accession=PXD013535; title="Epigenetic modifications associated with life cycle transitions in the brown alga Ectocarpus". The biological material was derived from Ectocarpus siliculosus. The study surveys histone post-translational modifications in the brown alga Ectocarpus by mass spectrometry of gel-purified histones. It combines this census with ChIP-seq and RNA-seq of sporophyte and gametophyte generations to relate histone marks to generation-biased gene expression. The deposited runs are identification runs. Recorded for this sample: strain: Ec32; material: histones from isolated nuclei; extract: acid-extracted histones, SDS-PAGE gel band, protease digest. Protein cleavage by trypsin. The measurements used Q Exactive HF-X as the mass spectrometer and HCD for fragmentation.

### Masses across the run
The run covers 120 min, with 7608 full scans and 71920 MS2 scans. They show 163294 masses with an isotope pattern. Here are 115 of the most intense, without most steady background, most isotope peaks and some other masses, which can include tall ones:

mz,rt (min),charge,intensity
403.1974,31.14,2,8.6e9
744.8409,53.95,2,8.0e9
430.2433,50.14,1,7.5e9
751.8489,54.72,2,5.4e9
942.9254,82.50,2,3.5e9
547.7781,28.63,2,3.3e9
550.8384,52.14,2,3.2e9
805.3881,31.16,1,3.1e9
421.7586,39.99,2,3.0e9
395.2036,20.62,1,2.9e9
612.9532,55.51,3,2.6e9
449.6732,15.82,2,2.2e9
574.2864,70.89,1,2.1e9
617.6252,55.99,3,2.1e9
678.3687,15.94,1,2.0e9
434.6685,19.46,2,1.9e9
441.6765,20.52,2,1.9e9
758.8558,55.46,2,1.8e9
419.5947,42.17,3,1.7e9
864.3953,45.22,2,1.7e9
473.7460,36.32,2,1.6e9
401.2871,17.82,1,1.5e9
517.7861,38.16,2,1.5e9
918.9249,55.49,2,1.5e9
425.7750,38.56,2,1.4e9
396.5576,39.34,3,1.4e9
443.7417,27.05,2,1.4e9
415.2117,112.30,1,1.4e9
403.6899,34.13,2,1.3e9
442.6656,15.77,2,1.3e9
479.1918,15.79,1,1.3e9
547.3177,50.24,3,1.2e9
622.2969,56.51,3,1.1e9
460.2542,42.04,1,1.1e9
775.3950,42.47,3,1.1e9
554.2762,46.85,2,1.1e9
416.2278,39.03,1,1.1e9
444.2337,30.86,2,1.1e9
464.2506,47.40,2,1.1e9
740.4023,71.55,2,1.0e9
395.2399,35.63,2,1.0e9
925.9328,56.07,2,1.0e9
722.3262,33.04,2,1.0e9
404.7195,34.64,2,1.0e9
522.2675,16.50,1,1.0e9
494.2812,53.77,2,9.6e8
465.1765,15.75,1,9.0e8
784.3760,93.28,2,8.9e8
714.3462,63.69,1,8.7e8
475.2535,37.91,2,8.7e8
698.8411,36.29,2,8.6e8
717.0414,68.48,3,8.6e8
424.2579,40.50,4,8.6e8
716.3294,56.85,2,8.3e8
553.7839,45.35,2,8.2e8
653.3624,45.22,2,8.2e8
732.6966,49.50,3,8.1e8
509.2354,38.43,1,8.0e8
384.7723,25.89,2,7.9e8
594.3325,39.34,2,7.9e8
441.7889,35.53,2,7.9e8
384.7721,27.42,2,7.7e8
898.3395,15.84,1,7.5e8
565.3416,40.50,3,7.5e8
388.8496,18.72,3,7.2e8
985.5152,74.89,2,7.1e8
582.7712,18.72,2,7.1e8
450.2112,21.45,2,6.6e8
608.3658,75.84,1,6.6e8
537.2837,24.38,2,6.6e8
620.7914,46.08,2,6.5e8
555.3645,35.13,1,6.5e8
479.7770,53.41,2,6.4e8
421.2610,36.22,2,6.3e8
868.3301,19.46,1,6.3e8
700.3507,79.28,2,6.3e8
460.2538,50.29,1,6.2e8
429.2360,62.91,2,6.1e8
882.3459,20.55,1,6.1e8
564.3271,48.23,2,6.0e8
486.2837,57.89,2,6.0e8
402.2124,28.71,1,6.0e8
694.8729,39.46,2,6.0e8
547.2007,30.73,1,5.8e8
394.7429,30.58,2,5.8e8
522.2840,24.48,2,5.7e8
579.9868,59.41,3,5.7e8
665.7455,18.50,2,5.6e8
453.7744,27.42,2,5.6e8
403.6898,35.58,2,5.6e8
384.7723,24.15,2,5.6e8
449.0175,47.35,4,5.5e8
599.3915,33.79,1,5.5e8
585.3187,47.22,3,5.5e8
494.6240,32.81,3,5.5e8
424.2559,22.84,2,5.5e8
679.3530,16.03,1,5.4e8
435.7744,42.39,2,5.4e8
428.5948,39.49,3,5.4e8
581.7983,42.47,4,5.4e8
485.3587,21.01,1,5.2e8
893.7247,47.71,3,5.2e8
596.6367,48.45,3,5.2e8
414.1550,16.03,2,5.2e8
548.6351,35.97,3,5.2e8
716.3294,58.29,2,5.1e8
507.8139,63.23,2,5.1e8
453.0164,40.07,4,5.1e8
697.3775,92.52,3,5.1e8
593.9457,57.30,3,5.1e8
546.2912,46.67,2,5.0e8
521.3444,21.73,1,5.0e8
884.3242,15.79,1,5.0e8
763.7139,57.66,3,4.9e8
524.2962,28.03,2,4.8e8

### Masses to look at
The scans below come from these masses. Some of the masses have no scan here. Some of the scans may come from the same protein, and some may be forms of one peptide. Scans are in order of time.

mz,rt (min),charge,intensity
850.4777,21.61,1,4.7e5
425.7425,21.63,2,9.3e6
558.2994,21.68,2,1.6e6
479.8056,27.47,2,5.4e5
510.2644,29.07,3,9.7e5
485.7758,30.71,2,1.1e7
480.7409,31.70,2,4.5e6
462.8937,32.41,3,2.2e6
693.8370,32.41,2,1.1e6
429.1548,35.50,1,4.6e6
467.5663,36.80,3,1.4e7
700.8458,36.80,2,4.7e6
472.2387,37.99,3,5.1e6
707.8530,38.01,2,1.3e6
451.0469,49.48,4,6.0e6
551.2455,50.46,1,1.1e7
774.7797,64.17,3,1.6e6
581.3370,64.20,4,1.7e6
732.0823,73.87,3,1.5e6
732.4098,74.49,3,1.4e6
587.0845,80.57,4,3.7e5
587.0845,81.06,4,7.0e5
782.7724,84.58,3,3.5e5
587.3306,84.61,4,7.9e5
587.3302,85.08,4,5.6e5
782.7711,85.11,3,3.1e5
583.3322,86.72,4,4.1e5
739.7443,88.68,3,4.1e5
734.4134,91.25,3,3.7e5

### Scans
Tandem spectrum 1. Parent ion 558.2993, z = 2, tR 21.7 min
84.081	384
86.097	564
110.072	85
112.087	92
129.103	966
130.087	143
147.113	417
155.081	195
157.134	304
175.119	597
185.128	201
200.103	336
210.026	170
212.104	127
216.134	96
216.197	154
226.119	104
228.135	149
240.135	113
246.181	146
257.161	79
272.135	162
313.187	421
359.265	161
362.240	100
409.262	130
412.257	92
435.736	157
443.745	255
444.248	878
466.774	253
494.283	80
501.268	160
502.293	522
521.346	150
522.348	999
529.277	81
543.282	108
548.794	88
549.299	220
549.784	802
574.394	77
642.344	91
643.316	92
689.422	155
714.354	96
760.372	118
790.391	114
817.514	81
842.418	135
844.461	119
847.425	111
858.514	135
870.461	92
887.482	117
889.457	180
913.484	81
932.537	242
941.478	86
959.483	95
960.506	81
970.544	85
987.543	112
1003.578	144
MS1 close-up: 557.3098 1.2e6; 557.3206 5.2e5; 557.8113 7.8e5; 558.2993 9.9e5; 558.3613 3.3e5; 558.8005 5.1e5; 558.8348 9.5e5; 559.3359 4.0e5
Leading candidate: RDSNGIAQVR
Match probability: 85%
Other candidates: -
Fragment ions: 549.784 [parent-NH3(2+)], 175.119 [y1], 86.097 [L/I immonium], 313.187 [IAQ internal], 549.299 [parent-H2O(2+)], 272.135 [b2], 842.418 [b8], 844.461 [y8], 714.354 [b7], 959.483 [y9], 112.087 [R-NH3 immonium], 643.316 [b6], 412.257 [IAQV internal], 941.478 [b9], 913.484 [a9], 257.161 [y2-NH3]

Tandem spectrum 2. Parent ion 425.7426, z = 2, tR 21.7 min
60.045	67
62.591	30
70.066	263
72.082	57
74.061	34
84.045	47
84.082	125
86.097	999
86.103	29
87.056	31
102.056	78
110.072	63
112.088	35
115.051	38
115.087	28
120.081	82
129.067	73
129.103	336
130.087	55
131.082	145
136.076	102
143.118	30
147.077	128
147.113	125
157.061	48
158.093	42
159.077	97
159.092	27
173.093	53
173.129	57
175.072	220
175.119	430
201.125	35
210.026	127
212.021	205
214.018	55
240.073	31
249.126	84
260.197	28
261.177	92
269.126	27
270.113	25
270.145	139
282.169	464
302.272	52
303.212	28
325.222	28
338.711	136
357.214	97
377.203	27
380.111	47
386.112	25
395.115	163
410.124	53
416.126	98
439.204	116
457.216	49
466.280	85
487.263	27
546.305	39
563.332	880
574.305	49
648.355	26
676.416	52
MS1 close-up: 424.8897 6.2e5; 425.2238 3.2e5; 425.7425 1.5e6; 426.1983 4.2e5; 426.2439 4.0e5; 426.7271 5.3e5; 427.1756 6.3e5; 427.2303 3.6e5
Leading candidate: SSLPYKR
Match probability: 98%
Other candidates: -
Fragment ions: 86.097 [L/I immonium], 563.332 [y4], 282.169 [y4(2+)], 175.119 [y1], 70.066 [P immonium], 175.072 [b2], 270.145 [b3-H2O], 338.711 [y5(2+)], 147.077 [a2], 84.082 [K-NH3 immonium], 136.076 [Y immonium], 466.280 [y3], 60.045 [a1], 173.129 [SL-CO internal], 676.416 [y5], 157.061 [b2-H2O], 158.093 [y1-NH3], 546.305 [y4-NH3], 112.088 [R-NH3 immonium], 201.125 [SL internal], 303.212 [y2]

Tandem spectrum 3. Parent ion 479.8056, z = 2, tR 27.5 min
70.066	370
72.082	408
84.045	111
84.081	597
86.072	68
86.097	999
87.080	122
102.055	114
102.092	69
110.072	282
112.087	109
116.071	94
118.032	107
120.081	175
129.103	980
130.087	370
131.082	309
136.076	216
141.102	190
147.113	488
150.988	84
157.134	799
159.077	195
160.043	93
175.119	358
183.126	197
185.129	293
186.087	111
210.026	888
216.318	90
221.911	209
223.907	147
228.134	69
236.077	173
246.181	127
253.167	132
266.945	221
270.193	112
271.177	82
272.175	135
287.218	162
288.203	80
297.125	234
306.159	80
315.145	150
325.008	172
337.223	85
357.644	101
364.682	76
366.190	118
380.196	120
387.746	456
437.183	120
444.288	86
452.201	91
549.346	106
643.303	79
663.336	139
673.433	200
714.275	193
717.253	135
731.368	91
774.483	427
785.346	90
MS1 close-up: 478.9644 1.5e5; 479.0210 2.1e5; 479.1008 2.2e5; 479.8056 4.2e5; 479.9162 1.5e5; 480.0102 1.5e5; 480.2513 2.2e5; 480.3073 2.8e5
Leading candidate: AITGSKILR
Match probability: 75%
Other candidates: -
Fragment ions: 86.097 [L/I immonium], 157.134 [a2], 84.081 [K-NH3 immonium], 387.746 [y7(2+)], 774.483 [y7], 175.119 [y1], 185.129 [b2], 673.433 [y6], 270.193 [y2-H2O], 112.087 [R-NH3 immonium], 444.288 [y8(2+)], 337.223 [y6(2+)], 271.177 [y2-NH3], 288.203 [y2]

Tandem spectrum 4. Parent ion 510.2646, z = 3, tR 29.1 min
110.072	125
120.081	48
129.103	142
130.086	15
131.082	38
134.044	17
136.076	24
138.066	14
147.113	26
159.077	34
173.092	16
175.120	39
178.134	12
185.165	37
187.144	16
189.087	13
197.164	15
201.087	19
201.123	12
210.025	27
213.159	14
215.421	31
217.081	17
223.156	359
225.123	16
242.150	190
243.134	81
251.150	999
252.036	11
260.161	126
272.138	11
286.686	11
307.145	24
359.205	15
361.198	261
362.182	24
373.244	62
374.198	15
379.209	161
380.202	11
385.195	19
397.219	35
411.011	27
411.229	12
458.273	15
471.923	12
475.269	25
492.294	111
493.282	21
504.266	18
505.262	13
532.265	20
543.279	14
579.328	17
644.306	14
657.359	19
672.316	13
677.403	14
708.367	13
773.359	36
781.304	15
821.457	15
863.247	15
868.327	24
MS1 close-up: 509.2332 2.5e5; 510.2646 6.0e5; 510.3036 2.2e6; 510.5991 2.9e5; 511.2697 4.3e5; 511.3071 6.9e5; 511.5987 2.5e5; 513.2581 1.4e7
Leading candidate: KISAQEVTEHVC[+57.0215]K
Match probability: 90%
Other candidates: -
Fragment ions: 129.103 [y1-H2O], 110.072 [H immonium], 773.359 [y6], 147.113 [y1], 307.145 [y2], 657.359 [b6], 504.266 [parent-H2O(3+)], 130.086 [y1-NH3], 543.279 [y4], 644.306 [y11(2+)], 672.316 [y5], 272.138 [y4(2+)]

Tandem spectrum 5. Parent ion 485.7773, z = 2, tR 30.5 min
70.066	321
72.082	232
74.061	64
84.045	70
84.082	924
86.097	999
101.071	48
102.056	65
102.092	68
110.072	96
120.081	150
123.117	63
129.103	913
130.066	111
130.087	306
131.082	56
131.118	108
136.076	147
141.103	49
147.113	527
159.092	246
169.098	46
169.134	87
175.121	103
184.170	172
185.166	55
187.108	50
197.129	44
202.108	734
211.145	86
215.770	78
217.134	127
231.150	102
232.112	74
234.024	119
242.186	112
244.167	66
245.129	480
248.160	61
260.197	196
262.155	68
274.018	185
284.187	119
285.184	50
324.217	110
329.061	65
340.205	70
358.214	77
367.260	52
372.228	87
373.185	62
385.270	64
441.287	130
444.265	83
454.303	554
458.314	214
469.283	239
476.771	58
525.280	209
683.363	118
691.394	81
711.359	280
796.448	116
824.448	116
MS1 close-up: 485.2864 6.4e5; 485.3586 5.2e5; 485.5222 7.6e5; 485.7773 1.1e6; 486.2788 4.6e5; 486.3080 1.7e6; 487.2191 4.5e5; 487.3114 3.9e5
Leading candidate: RSPPSWLK
Match probability: 85%
Other candidates: -
Fragment ions: 86.097 [L/I immonium], 84.082 [K-NH3 immonium], 129.103 [y1-H2O], 147.113 [y1], 70.066 [P immonium], 130.087 [y1-NH3], 711.359 [b6], 159.092 [W immonium], 525.280 [b5], 260.197 [y2], 683.363 [a6], 824.448 [b7], 796.448 [a7], 242.186 [y2-H2O], 476.771 [parent-H2O(2+)]

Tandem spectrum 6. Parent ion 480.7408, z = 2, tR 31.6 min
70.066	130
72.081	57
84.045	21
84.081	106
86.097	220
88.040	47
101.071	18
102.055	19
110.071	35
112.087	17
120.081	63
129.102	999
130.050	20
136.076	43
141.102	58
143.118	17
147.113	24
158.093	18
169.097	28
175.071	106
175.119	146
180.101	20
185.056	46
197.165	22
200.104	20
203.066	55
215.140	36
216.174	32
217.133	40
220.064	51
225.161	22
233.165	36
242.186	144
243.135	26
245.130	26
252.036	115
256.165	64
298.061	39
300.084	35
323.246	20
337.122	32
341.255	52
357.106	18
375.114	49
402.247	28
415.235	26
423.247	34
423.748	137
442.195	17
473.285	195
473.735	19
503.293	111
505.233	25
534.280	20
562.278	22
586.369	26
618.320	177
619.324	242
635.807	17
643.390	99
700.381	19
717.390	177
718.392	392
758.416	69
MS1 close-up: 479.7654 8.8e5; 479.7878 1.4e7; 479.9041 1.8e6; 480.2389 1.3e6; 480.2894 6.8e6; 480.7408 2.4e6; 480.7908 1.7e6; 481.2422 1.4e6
Leading candidate: DSN[+0.9840]GIAQVR
Match probability: 99%
Other candidates: -
Fragment ions: 86.097 [L/I immonium], 473.285 [y4], 175.119 [y1], 175.071 [a2], 643.390 [y6], 758.416 [y7], 72.081 [V immonium], 203.066 [b2], 375.114 [b4], 88.040 [a1], 185.056 [b2-H2O], 300.084 [b3-H2O], 402.247 [y3], 586.369 [y5], 84.045 [Q-NH3 immonium], 158.093 [y1-NH3], 357.106 [b4-H2O], 101.071 [Q immonium], 112.087 [R-NH3 immonium]

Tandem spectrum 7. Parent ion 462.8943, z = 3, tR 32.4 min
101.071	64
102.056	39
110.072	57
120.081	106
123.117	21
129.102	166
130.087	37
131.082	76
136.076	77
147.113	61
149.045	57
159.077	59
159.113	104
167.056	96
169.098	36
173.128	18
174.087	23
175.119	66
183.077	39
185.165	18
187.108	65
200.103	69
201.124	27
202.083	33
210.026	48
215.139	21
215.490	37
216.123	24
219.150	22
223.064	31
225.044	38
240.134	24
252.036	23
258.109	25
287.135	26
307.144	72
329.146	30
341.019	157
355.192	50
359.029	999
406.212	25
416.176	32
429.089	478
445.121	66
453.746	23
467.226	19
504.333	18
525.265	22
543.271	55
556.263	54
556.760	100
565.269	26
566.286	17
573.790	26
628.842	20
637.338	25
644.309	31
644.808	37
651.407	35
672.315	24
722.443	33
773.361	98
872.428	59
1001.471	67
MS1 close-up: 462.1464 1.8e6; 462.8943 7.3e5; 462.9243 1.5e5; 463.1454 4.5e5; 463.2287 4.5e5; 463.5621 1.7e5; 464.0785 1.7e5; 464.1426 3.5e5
Leading candidate: VSAQEVTEHVC[+57.0215]K
Match probability: 99%
Other candidates: -
Fragment ions: 129.102 [y1-H2O], 159.113 [a2], 556.760 [y9-NH3(2+)], 773.361 [y6], 307.144 [y2], 1001.471 [y8], 187.108 [b2], 101.071 [Q immonium], 147.113 [y1], 872.428 [y7], 110.072 [H immonium], 543.271 [y4], 556.263 [y9-H2O(2+)], 102.056 [E immonium], 130.087 [y1-NH3], 644.808 [y11(2+) 13C], 169.098 [b2-H2O], 416.176 [SAQE internal], 644.309 [y11(2+)], 329.146 [AQE internal], 565.269 [y9(2+)], 287.135 [SAQ internal], 406.212 [y3], 240.134 [b3-H2O], 672.315 [y5], 467.226 [VTEH internal]

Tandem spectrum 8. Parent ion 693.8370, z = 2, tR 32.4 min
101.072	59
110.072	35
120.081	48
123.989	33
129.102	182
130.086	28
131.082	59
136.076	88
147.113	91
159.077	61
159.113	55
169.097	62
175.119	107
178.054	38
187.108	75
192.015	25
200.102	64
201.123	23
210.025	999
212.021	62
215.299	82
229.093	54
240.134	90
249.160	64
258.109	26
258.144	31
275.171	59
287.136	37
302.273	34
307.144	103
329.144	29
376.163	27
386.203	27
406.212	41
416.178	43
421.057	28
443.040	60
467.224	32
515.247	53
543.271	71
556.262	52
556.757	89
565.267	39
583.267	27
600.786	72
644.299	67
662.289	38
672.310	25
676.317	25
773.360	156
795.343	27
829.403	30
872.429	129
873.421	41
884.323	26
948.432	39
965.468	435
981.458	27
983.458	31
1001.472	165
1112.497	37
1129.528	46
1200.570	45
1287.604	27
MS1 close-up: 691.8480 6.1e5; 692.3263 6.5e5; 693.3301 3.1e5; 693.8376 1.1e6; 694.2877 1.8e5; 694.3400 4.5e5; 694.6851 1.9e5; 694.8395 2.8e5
Same neutral mass as scan 7, at another charge and at about the same time. The peaks in common include scan 7's y3, y4, y5, y6, y7, y8, y9(2+) and y11(2+).
Leading candidate: VSAQEVTEHVC[+57.0215]K
Match probability: 99%
Other candidates: -
Fragment ions: 129.102 [y1-H2O], 1001.472 [y8], 773.360 [y6], 872.429 [y7], 307.144 [y2], 147.113 [y1], 240.134 [b3-H2O], 556.757 [y9-NH3(2+)], 187.108 [b2], 600.786 [y10(2+)], 543.271 [y4], 644.299 [y11(2+)], 169.097 [b2-H2O], 101.072 [Q immonium], 159.113 [a2], 515.247 [b5], 556.262 [y9-H2O(2+)], 1129.528 [y9], 1200.570 [y10], 416.178 [SAQE internal], 406.212 [y3], 565.267 [y9(2+)], 287.136 [SAQ internal], 1112.497 [y9-NH3], 110.072 [H immonium], 467.224 [VTEH internal], 258.144 [b3], 983.458 [y8-H2O], 329.144 [AQE internal], 130.086 [y1-NH3], 981.458 [b9], 386.203 [b4], 1287.604 [y11], 672.310 [y5]

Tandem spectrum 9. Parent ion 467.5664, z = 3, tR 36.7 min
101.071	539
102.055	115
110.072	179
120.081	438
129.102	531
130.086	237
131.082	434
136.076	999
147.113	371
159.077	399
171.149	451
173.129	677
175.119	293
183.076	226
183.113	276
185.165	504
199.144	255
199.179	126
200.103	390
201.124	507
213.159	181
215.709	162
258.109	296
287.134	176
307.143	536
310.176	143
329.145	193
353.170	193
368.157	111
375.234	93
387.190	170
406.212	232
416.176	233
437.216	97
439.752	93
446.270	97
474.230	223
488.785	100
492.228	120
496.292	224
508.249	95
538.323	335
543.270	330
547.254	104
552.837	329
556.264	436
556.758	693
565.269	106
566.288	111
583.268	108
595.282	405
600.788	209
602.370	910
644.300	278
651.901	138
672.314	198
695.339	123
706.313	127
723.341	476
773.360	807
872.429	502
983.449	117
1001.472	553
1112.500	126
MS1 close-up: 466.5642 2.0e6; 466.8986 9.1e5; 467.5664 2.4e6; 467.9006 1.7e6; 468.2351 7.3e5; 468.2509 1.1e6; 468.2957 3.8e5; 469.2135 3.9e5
Compared with scan 4, the neutral mass is about 128.09 Da lighter. Recurring here: that scan's y1, y2, y4, y5, y6 and y11(2+).
Leading candidate: ISAQEVTEHVC[+57.0215]K
Match probability: 99%
Other candidates: -
Fragment ions: 773.360 [y6], 556.758 [y9-NH3(2+)], 173.129 [a2], 1001.472 [y8], 101.071 [Q immonium], 307.143 [y2], 129.102 [y1-H2O], 201.124 [b2], 872.429 [y7], 556.264 [y9-H2O(2+)], 147.113 [y1], 543.270 [y4], 644.300 [y11(2+)], 183.113 [b2-H2O], 130.086 [y1-NH3], 416.176 [SAQE internal], 406.212 [y3], 600.788 [y10(2+)], 672.314 [y5], 329.145 [AQE internal], 110.072 [H immonium], 287.134 [SAQ internal], 1112.500 [y9-NH3], 102.055 [E immonium], 368.157 [TEH internal], 565.269 [y9(2+)]
Looks chimeric with: VLQSAFDR/2 at m/z 468.25, with 175.119 [y1], 213.159 [b2], 437.216 [y3], 508.249 [y4], 595.282 [y5], 723.341 [y6]

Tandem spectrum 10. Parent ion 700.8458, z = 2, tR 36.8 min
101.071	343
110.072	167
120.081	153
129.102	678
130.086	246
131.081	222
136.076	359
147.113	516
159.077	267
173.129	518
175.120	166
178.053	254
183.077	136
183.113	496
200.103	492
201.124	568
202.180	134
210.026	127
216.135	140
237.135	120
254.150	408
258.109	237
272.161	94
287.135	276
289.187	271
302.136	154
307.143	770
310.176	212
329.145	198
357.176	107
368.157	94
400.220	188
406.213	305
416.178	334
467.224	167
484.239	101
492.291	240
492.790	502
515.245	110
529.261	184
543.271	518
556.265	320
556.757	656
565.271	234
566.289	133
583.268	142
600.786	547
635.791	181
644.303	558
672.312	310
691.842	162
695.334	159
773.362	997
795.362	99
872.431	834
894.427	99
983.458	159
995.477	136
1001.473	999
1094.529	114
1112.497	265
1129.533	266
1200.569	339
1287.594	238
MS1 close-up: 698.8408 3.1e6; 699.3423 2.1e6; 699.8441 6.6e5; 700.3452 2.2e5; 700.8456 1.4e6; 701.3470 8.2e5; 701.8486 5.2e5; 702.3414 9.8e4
The same neutral mass as scan 9, in a different charge state and at about the same time. Recurring here: that scan's y4, y5, y6, y7, y8, y9(2+), y10(2+) and y11(2+).
Leading candidate: ISAQEVTEHVC[+57.0215]K
Match probability: 99%
Other candidates: -
Fragment ions: 1001.473 [y8], 773.362 [y6], 872.431 [y7], 307.143 [y2], 129.102 [y1-H2O], 556.757 [y9-NH3(2+)], 201.124 [b2], 644.303 [y11(2+)], 600.786 [y10(2+)], 543.271 [y4], 173.129 [a2], 147.113 [y1], 183.113 [b2-H2O], 200.103 [AQ internal], 254.150 [b3-H2O], 101.071 [Q immonium], 1200.569 [y10], 416.178 [SAQE internal], 556.265 [y9-H2O(2+)], 672.312 [y5], 406.213 [y3], 287.135 [SAQ internal], 159.077 [SA internal], 1129.533 [y9], 1112.497 [y9-NH3], 130.086 [y1-NH3], 1287.594 [y11], 258.109 [QE internal], 565.271 [y9(2+)], 131.081 [SA-CO internal], 329.145 [AQE internal], 400.220 [b4], 529.261 [b5], 635.791 [y11-NH3(2+)], 467.224 [VTEH internal], 110.072 [H immonium], 691.842 [parent-H2O(2+)], 983.458 [y8-H2O], 995.477 [b9], 237.135 [HV internal], 357.176 [QEV internal], 368.157 [TEH internal], 272.161 [b3]

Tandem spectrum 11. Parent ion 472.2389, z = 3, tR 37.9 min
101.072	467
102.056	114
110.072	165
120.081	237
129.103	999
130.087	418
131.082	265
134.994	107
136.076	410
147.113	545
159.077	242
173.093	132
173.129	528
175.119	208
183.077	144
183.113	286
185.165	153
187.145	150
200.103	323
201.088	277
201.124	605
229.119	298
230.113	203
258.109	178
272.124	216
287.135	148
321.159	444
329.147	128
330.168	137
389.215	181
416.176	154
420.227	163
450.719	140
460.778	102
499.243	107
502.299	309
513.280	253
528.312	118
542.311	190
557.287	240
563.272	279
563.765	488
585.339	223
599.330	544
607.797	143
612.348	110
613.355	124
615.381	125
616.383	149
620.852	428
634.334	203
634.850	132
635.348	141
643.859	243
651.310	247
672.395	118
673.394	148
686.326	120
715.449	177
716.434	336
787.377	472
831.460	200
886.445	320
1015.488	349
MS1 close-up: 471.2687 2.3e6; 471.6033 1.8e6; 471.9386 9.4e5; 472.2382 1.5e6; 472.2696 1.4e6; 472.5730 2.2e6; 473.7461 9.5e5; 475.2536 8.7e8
Relative to scan 9, this peptide measures about 14.02 Da heavier. Shared peaks include scan 9's b2 and y1. Moved by the same mass: scan 9's y2 to 321.159, y3 to 420.227, y4 to 557.287, y5 to 686.326, y6 to 787.377.
Leading candidate: ISAQEVTEHVC[+71.0371]K
Match probability: 90%
Other candidates: -
Fragment ions: 129.103 [y1-H2O], 201.124 [b2], 147.113 [y1], 173.129 [a2], 563.765 [y9-NH3(2+)], 787.377 [y6], 101.072 [Q immonium], 321.159 [y2], 130.087 [y1-NH3], 1015.488 [y8], 886.445 [y7], 183.113 [b2-H2O], 563.272 [y9-H2O(2+)], 651.310 [y11(2+)], 557.287 [y4], 110.072 [H immonium], 420.227 [y3], 416.176 [SAQE internal], 287.135 [SAQ internal], 607.797 [y10(2+)], 330.168 [EVT internal], 329.147 [AQE internal], 686.326 [y5], 102.056 [E immonium], 499.243 [y8-H2O(2+)]

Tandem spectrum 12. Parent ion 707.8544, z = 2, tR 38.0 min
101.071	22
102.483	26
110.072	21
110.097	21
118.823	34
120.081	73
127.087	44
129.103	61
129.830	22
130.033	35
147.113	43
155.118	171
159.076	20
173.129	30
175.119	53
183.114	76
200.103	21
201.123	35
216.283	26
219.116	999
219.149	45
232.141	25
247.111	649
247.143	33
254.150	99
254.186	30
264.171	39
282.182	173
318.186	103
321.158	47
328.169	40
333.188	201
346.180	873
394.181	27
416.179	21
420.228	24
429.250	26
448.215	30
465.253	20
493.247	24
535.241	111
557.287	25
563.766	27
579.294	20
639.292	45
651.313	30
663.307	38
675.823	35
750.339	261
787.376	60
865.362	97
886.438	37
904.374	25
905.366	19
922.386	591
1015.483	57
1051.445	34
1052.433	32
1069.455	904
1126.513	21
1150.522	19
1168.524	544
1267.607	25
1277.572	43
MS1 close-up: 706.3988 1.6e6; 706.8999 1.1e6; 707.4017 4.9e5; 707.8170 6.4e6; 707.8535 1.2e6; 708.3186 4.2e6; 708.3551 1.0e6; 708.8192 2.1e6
Leading candidate: ISAQEVTEHVC[+71.0371]K
Match probability: 40%
Other candidates: -
Fragment ions: 254.150 [b3-H2O], 183.114 [b2-H2O], 129.103 [y1-H2O], 787.376 [y6], 1015.483 [y8], 321.158 [y2], 147.113 [y1], 886.438 [y7], 201.123 [b2], 173.129 [a2], 651.313 [y11(2+)], 563.766 [y9-NH3(2+)], 557.287 [y4], 420.228 [y3], 101.071 [Q immonium], 1126.513 [y9-NH3], 110.072 [H immonium]

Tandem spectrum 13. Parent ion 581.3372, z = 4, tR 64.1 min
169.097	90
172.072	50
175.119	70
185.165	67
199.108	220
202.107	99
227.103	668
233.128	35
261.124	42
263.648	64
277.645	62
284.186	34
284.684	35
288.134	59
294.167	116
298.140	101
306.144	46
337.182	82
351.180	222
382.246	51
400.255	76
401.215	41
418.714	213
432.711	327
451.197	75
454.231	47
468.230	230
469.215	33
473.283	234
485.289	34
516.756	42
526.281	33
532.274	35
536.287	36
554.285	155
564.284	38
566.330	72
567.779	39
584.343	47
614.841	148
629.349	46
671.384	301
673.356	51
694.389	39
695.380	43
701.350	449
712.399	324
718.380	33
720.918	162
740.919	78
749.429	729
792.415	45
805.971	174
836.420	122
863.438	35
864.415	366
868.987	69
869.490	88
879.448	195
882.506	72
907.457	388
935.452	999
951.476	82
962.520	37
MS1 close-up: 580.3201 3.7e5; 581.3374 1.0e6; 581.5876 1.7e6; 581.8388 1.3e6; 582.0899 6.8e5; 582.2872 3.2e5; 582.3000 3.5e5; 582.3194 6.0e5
Leading candidate: KGLTPSQIGVILRDSNGIAQVR
Match probability: 90%
Other candidates: -
Fragment ions: 749.429 [y14(2+)], 712.399 [b7], 671.384 [y12(2+)], 473.283 [y4], 805.971 [y15(2+)], 720.918 [y13(2+)], 614.841 [y11(2+)], 169.097 [b2-NH3], 869.490 [b17(2+) 13C], 740.919 [y14-NH3(2+)], 400.255 [b4], 882.506 [b9], 566.330 [b6-H2O], 175.119 [y1], 868.987 [b17(2+)], 382.246 [b4-H2O], 584.343 [b6], 694.389 [b7-H2O]

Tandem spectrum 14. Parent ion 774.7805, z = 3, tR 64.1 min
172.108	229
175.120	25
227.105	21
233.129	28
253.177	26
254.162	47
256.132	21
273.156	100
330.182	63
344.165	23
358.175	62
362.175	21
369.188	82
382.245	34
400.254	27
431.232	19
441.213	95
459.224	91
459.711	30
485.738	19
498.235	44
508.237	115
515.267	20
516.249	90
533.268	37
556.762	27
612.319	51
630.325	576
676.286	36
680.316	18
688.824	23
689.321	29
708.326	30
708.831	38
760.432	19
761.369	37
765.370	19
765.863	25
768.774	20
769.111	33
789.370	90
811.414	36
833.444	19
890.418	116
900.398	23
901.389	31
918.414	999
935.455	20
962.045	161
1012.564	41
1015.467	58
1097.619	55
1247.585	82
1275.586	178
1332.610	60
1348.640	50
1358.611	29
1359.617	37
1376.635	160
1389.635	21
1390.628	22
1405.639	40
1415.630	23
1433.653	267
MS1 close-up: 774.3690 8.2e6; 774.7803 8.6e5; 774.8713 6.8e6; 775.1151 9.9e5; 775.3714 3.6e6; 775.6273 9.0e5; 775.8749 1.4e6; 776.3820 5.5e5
Leading candidate: KGLTPSQIGVILRDSNGIAQVR
Match probability: 60%
Other candidates: -
Fragment ions: 962.045 [y18(2+)], 1097.619 [y21(2+)], 1012.564 [y19(2+)], 382.245 [b4-H2O], 769.111 [parent-NH3(3+)], 400.254 [b4], 175.120 [y1], 768.774 [parent-H2O(3+)]

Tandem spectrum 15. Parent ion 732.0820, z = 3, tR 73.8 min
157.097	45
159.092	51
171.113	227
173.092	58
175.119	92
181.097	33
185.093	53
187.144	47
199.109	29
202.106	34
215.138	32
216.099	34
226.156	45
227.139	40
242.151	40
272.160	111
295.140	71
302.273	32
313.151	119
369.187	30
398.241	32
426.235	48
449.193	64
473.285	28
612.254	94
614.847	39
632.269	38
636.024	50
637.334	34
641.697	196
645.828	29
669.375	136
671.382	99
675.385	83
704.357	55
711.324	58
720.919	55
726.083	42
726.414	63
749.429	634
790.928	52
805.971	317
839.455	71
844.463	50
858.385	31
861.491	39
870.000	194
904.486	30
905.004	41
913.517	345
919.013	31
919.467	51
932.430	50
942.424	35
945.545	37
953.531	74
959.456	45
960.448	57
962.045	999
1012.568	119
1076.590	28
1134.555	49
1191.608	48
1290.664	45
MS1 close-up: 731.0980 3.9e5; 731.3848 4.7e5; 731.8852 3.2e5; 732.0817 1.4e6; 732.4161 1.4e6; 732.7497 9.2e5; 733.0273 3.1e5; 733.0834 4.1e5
Compared with scan 13, the neutral mass is about 128.10 Da lighter. Recurring here: that scan's y1, y4, y11(2+), y12(2+), y13(2+), y14(2+) and y15(2+). Shifted by that mass: scan 13's b4 to 272.160 (b3 here).
Leading candidate: GLTPSQIGVILRDSNGIAQVR
Match probability: 99%
Other candidates: -
Fragment ions: 962.045 [y18(2+)], 749.429 [y14(2+)], 913.517 [y17(2+)], 805.971 [y15(2+)], 171.113 [b2], 641.697 [y18(3+)], 870.000 [y16(2+)], 1012.568 [y19(2+)], 313.151 [PSQ internal], 272.160 [b3], 671.382 [y12(2+)], 175.119 [y1], 675.385 [y19(3+)], 953.531 [y18-NH3(2+)], 295.140 [PSQ-H2O internal], 726.414 [parent-H2O(3+) 13C], 720.919 [y13(2+)], 185.093 [PS internal], 844.463 [y8], 426.235 [PSQI internal], 187.144 [LT-CO internal], 157.097 [GV internal], 726.083 [parent-H2O(3+)], 905.004 [y17-NH3(2+)], 242.151 [QI internal], 614.847 [y11(2+)], 216.099 [SQ internal], 181.097 [TP-H2O internal], 215.138 [LT internal], 398.241 [QIGV internal], 199.109 [TP internal], 473.285 [y4]

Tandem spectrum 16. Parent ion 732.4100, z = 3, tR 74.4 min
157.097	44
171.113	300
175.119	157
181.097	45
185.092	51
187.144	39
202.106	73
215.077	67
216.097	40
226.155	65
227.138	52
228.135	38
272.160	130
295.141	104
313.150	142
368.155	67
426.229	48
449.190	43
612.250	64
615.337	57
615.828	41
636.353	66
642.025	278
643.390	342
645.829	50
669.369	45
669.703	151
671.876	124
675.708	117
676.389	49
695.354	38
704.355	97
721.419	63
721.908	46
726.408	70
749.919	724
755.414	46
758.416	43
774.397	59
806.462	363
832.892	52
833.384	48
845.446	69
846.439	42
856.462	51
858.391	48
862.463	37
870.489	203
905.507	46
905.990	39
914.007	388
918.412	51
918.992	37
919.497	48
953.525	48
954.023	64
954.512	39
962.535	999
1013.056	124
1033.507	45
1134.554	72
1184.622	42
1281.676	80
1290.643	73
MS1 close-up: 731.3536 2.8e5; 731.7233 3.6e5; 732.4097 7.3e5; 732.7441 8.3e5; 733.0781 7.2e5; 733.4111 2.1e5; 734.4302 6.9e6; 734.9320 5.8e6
Against scan 15, the neutral mass is about 0.98 Da heavier. Recurring here: that scan's b2, b3 and y1. Shifted by that mass, divided by the ion's charge: that scan's y8 to 845.446, y11(2+) to 615.337, y12(2+) to 671.876, y14(2+) to 749.919, y15(2+) to 806.462.
Leading candidate: GLTPSQIGVILRDSN[+0.9840]GIAQVR
Match probability: 99%
Other candidates: -
Fragment ions: 962.535 [y18(2+)], 749.919 [y14(2+)], 914.007 [y17(2+)], 806.462 [y15(2+)], 643.390 [y6], 171.113 [b2], 642.025 [y18(3+)], 870.489 [y16(2+)], 175.119 [y1], 313.150 [PSQ internal], 272.160 [b3], 1013.056 [y19(2+)], 671.876 [y12(2+)], 675.708 [y19(3+)], 295.141 [PSQ-H2O internal], 726.408 [parent-H2O(3+)], 845.446 [y8], 954.023 [y18-NH3(2+)], 615.337 [y11(2+)], 185.092 [PS internal], 953.525 [y18-H2O(2+)], 157.097 [GV internal], 758.416 [y7], 216.097 [SQ internal], 228.135 [QV internal]

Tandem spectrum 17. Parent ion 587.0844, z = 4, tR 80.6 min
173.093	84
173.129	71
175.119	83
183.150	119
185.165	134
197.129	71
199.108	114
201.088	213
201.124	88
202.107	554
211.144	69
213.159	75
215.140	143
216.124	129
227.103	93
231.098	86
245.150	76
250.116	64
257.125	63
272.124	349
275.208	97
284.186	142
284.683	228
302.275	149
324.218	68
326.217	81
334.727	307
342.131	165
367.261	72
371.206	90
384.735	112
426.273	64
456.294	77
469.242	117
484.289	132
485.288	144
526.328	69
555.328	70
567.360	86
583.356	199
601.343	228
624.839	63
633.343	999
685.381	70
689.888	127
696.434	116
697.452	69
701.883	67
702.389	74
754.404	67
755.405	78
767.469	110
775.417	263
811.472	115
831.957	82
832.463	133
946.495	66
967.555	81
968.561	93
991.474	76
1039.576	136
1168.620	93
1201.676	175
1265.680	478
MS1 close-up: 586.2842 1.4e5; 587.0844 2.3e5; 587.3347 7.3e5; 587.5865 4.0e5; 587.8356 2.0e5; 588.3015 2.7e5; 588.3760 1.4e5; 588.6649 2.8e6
Leading candidate: VLKANGLAAEIPEDLYM[+15.9949]LIKK
Match probability: 99%
Other candidates: -
Fragment ions: 633.343 [y10(2+)], 1265.680 [y10], 272.124 [AAE internal], 601.343 [y10-CH4SO(2+)], 583.356 [b6], 1201.676 [y10-CH4SO], 342.131 [PED internal], 1039.576 [y8], 185.165 [a2], 484.289 [b10(2+)], 689.888 [y11(2+)], 696.434 [b7], 811.472 [y6], 767.469 [b8], 275.208 [y2], 968.561 [b10 13C], 1168.620 [y9], 967.555 [b10], 213.159 [b2], 702.389 [b14-H2O(2+)], 526.328 [b5], 754.404 [y12(2+)], 624.839 [y10-NH3(2+)]

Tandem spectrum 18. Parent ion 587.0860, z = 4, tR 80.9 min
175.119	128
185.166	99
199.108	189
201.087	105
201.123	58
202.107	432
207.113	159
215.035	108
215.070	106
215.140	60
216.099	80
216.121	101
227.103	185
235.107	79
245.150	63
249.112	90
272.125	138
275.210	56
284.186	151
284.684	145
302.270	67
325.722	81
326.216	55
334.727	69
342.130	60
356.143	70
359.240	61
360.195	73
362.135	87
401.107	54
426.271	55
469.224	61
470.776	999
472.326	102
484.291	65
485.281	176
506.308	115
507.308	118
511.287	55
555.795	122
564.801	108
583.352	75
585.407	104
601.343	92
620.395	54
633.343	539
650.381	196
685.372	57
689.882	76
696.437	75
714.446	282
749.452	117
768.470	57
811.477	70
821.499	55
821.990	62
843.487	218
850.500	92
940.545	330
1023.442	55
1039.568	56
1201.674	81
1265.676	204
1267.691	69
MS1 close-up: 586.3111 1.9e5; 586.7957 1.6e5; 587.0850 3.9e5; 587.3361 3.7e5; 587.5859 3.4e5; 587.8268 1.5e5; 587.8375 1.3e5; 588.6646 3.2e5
Same precursor as scan 17 and at about the same time. The peaks in common include scan 17's b6, b7, y2, y6, y8, y10, y10(2+) and y11(2+).
Leading candidate: VLKANGLAAEIPEDLYM[+15.9949]LIKK
Match probability: 90%
Other candidates: -
Fragment ions: 633.343 [y10(2+)], 1265.676 [y10], 185.166 [a2], 601.343 [y10-CH4SO(2+)], 1201.674 [y10-CH4SO], 689.882 [y11(2+)], 583.352 [b6], 696.437 [b7], 811.477 [y6], 275.210 [y2], 1039.568 [y8], 511.287 [y8-H2O(2+)], 821.499 [b9-NH3]
Looks chimeric with: FSPEELLALR/2 at m/z 587.83, with 175.119 [y1], 235.107 [b2], 359.240 [y3], 472.326 [y4], 585.407 [y5], 714.446 [y6], 843.487 [y7], 940.545 [y8]

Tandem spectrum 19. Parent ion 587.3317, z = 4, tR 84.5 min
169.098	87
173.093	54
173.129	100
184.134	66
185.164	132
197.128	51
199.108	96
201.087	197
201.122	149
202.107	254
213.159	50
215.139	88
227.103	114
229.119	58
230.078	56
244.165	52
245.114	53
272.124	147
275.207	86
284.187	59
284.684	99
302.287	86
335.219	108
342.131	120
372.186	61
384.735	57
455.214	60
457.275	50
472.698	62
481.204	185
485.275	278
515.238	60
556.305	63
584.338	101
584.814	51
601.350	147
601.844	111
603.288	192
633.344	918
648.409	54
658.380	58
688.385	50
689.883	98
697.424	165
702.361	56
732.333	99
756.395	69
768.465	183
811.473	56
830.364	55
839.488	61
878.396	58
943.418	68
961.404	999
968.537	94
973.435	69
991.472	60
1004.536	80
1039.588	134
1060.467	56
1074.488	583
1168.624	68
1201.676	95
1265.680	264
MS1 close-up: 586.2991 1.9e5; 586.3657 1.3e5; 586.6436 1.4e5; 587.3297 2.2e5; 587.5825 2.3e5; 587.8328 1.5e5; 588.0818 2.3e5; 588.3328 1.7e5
Relative to scan 18, this peptide measures about 0.98 Da heavier. The peaks in common include scan 18's y2, y6, y8, y10, y10(2+) and y11(2+). Shifted by that mass: that scan's b6 to 584.338, b7 to 697.424.
Leading candidate: VLKAN[+0.9840]GLAAEIPEDLYM[+15.9949]LIKK
Match probability: 95%
Other candidates: -
Fragment ions: 633.344 [y10(2+)], 1265.680 [y10], 768.465 [b8], 697.424 [b7], 272.124 [AAE internal], 1039.588 [y8], 185.164 [a2], 342.131 [PED internal], 584.338 [b6], 689.883 [y11(2+)], 1201.676 [y10-CH4SO], 968.537 [b10], 275.207 [y2], 1168.624 [y9], 839.488 [b9], 372.186 [KAN[+0.9840]G internal], 455.214 [IPED internal], 384.735 [b8(2+)], 811.473 [y6], 648.409 [y5], 584.814 [y9(2+)], 213.159 [b2]

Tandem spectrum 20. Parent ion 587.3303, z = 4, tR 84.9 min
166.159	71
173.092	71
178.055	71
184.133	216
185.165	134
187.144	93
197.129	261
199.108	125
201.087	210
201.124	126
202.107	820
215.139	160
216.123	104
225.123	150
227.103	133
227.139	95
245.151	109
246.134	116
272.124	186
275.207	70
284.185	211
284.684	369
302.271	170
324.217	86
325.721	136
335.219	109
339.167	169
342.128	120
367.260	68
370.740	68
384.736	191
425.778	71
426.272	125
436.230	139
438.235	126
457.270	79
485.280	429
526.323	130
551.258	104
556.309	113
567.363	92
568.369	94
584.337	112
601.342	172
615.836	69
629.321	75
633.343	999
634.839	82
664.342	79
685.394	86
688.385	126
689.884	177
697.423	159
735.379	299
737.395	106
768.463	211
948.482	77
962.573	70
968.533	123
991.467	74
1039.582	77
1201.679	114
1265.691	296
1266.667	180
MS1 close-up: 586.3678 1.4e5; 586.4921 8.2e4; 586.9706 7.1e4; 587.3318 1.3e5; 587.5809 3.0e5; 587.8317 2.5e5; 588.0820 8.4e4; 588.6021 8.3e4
The same precursor as scan 19 and at about the same time. Shared peaks include that scan's b8, b8(2+), b10, y2, y8, y10, y10(2+) and y11(2+).
Leading candidate: VLKAN[+0.9840]GLAAEIPEDLYM[+15.9949]LIKK
Match probability: 85%
Other candidates: -
Fragment ions: 633.343 [y10(2+)], 1265.691 [y10], 768.463 [b8], 384.736 [b8(2+)], 272.124 [AAE internal], 689.884 [y11(2+)], 601.342 [y10-CH4SO(2+)], 697.423 [b7], 185.165 [a2], 968.533 [b10], 342.128 [PED internal], 1201.679 [y10-CH4SO], 584.337 [b6], 1039.582 [y8], 275.207 [y2]

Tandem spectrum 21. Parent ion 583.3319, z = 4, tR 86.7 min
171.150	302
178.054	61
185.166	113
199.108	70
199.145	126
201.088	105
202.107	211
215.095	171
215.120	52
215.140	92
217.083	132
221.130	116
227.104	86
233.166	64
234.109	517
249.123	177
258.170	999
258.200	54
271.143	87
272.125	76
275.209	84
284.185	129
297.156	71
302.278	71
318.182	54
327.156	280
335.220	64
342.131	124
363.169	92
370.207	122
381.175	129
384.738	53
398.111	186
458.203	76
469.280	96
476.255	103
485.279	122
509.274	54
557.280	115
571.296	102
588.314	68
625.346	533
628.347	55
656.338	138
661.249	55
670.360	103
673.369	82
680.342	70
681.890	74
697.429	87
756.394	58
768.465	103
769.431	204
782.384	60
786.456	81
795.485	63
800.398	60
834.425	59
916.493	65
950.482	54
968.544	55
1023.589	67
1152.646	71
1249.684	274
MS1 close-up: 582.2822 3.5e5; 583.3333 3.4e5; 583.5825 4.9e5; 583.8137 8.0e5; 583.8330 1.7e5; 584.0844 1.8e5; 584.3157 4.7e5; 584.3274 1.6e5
Compared with scan 20, this peptide measures about 15.99 Da lighter. Shared peaks include scan 20's b7, b8, b8(2+), b10 and y2. Shifted by that mass, divided by the ion's charge: that scan's y8 to 1023.589, y10 to 1249.684, y10(2+) to 625.346, y11(2+) to 681.890.
Leading candidate: VLKAN[+0.9840]GLAAEIPEDLYMLIKK
Match probability: 80%
Other candidates: -
Fragment ions: 625.346 [y10(2+)], 1249.684 [y10], 342.131 [PED internal], 185.166 [a2], 768.465 [b8], 476.255 [b10-NH3(2+)], 697.429 [b7], 275.209 [y2], 673.369 [y11-NH3(2+)], 272.125 [AAE internal], 681.890 [y11(2+)], 1152.646 [y9], 1023.589 [y8], 795.485 [y6], 968.544 [b10], 384.738 [b8(2+)]

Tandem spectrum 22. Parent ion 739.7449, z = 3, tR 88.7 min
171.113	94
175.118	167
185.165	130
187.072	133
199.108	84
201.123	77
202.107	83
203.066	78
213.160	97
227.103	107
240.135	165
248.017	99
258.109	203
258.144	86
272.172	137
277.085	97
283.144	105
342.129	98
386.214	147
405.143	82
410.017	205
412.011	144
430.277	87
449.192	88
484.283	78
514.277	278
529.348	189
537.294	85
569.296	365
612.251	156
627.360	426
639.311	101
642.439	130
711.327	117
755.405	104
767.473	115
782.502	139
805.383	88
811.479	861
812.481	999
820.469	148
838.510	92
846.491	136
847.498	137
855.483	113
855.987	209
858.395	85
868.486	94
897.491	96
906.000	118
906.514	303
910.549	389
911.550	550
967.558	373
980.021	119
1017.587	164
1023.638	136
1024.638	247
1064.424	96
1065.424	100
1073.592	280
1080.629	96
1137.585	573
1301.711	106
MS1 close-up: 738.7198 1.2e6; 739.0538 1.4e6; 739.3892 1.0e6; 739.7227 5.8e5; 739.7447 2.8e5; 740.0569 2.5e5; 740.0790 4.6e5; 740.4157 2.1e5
Compared with scan 17, the neutral mass is about 128.10 Da lighter. Shared peaks include that scan's b2, b8, b10 and b10(2+). Shifted by that mass, divided by the ion's charge: that scan's y10 to 1137.585 (y9 here), y10(2+) to 569.296 (y9(2+) here).
Leading candidate: VLKANGLAAEIPEDLYM[+15.9949]LIK
Match probability: 90%
Other candidates: -
Fragment ions: 1137.585 [y9], 967.558 [b10], 569.296 [y9(2+)], 1073.592 [y9-CH4SO], 185.165 [a2], 767.473 [b8], 213.160 [b2], 1080.629 [b11], 838.510 [b9], 537.294 [y9-CH4SO(2+)], 484.283 [b10(2+)]
Looks chimeric with: AGEM[+15.9949]TADEIEKLVAIIQNPR/3 at m/z 738.72, with 175.118 [y1], 258.109 [b3], 272.172 [y2], 386.214 [y3], 405.143 [b4], 514.277 [y4], 627.360 [y5], 811.479 [y7], 910.549 [y8]

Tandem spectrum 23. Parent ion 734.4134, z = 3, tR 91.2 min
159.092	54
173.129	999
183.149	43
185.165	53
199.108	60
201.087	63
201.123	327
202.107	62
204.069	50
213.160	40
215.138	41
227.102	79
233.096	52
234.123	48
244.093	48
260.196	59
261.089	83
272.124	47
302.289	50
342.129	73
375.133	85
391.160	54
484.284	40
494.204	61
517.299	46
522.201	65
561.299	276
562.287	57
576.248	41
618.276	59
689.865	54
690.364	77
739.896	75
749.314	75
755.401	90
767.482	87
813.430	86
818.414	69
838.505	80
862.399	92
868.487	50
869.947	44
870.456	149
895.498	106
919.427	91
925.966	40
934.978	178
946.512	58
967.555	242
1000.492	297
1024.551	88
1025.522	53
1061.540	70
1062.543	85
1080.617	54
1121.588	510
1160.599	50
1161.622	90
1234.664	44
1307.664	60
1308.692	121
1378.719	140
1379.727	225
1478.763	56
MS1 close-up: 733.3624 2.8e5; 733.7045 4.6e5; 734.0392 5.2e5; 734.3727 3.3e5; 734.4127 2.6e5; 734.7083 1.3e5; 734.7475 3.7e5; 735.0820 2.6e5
Relative to scan 22, the neutral mass is about 15.99 Da lighter. Shared peaks include scan 22's b2, b8, b9, b10 and b10(2+). Moved by the same mass, divided by the ion's charge: scan 22's y9 to 1121.588, y9(2+) to 561.299.
Leading candidate: VLKANGLAAEIPEDLYMLIK
Match probability: 90%
Other candidates: -
Fragment ions: 1121.588 [y9], 561.299 [y9(2+)], 967.555 [b10], 895.498 [y7], 1024.551 [y8], 767.482 [b8], 838.505 [b9], 749.314 [PEDLYM internal], 342.129 [PED internal], 260.196 [y2], 618.276 [PEDLY internal], 185.165 [a2], 272.124 [AAE internal], 1234.664 [y10], 484.284 [b10(2+)], 213.160 [b2]

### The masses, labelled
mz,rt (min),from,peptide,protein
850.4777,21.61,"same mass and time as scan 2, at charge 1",SSLPYKR,Small ribosomal subunit protein uS15 N-terminal domain-containing protein (D7FJH0)
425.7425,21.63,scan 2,SSLPYKR,Small ribosomal subunit protein uS15 N-terminal domain-containing protein (D7FJH0)
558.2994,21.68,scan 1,RDSNGIAQVR,Small ribosomal subunit protein uS15 N-terminal domain-containing protein (D7FJH0)
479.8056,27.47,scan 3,AITGSKILR (uncertain),"Small ribosomal subunit protein uS15 N-terminal domain-containing protein (D7FJH0), if the peptide is right"
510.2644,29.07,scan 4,KISAQEVTEHVC[+57.0215]K,Small ribosomal subunit protein uS15 N-terminal domain-containing protein (D7FJH0)
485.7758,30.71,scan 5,RSPPSWLK,Small ribosomal subunit protein uS15 N-terminal domain-containing protein (D7FJH0)
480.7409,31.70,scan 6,DSN[+0.9840]GIAQVR,Small ribosomal subunit protein uS15 N-terminal domain-containing protein (D7FJH0)
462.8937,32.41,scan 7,VSAQEVTEHVC[+57.0215]K,a variant or close relative of Small ribosomal subunit protein uS15 N-terminal domain-containing protein (D7FJH0)
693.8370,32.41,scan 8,VSAQEVTEHVC[+57.0215]K,a variant or close relative of Small ribosomal subunit protein uS15 N-terminal domain-containing protein (D7FJH0)
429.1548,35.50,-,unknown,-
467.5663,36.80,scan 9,ISAQEVTEHVC[+57.0215]K,Small ribosomal subunit protein uS15 N-terminal domain-containing protein (D7FJH0)
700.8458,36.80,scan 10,ISAQEVTEHVC[+57.0215]K,Small ribosomal subunit protein uS15 N-terminal domain-containing protein (D7FJH0)
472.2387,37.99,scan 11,ISAQEVTEHVC[+71.0371]K,Small ribosomal subunit protein uS15 N-terminal domain-containing protein (D7FJH0)
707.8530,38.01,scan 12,ISAQEVTEHVC[+71.0371]K (only a guess),"Small ribosomal subunit protein uS15 N-terminal domain-containing protein (D7FJH0), if the peptide is right"
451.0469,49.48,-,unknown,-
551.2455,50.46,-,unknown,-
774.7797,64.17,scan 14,KGLTPSQIGVILRDSNGIAQVR (uncertain),"Small ribosomal subunit protein uS15 N-terminal domain-containing protein (D7FJH0), if the peptide is right"
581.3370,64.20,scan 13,KGLTPSQIGVILRDSNGIAQVR,Small ribosomal subunit protein uS15 N-terminal domain-containing protein (D7FJH0)
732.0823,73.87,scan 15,GLTPSQIGVILRDSNGIAQVR,Small ribosomal subunit protein uS15 N-terminal domain-containing protein (D7FJH0)
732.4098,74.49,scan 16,GLTPSQIGVILRDSN[+0.9840]GIAQVR,Small ribosomal subunit protein uS15 N-terminal domain-containing protein (D7FJH0)
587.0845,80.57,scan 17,VLKANGLAAEIPEDLYM[+15.9949]LIKK,Small ribosomal subunit protein uS15 N-terminal domain-containing protein (D7FJH0)
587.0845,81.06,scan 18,VLKANGLAAEIPEDLYM[+15.9949]LIKK,Small ribosomal subunit protein uS15 N-terminal domain-containing protein (D7FJH0)
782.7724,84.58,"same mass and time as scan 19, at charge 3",VLKAN[+0.9840]GLAAEIPEDLYM[+15.9949]LIKK,Small ribosomal subunit protein uS15 N-terminal domain-containing protein (D7FJH0)
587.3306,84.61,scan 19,VLKAN[+0.9840]GLAAEIPEDLYM[+15.9949]LIKK,Small ribosomal subunit protein uS15 N-terminal domain-containing protein (D7FJH0)
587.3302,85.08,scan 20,VLKAN[+0.9840]GLAAEIPEDLYM[+15.9949]LIKK,Small ribosomal subunit protein uS15 N-terminal domain-containing protein (D7FJH0)
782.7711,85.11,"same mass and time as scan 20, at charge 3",VLKAN[+0.9840]GLAAEIPEDLYM[+15.9949]LIKK,Small ribosomal subunit protein uS15 N-terminal domain-containing protein (D7FJH0)
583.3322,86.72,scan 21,VLKAN[+0.9840]GLAAEIPEDLYMLIKK (uncertain),"Small ribosomal subunit protein uS15 N-terminal domain-containing protein (D7FJH0), if the peptide is right"
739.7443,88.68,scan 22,VLKANGLAAEIPEDLYM[+15.9949]LIK,Small ribosomal subunit protein uS15 N-terminal domain-containing protein (D7FJH0)
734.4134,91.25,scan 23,VLKANGLAAEIPEDLYMLIK,Small ribosomal subunit protein uS15 N-terminal domain-containing protein (D7FJH0)

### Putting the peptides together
- Scans 1, 2, 4, 5, 6, 7, 8, 9, 10, 11, 13, 15, 16, 17, 18, 19, 20, 22 and 23: 11 peptides of Small ribosomal subunit protein uS15 N-terminal domain-containing protein (Esi_0133_0088, D7FJH0) or of its close relatives. Scans 3, 12, 14 and 21 may belong here too.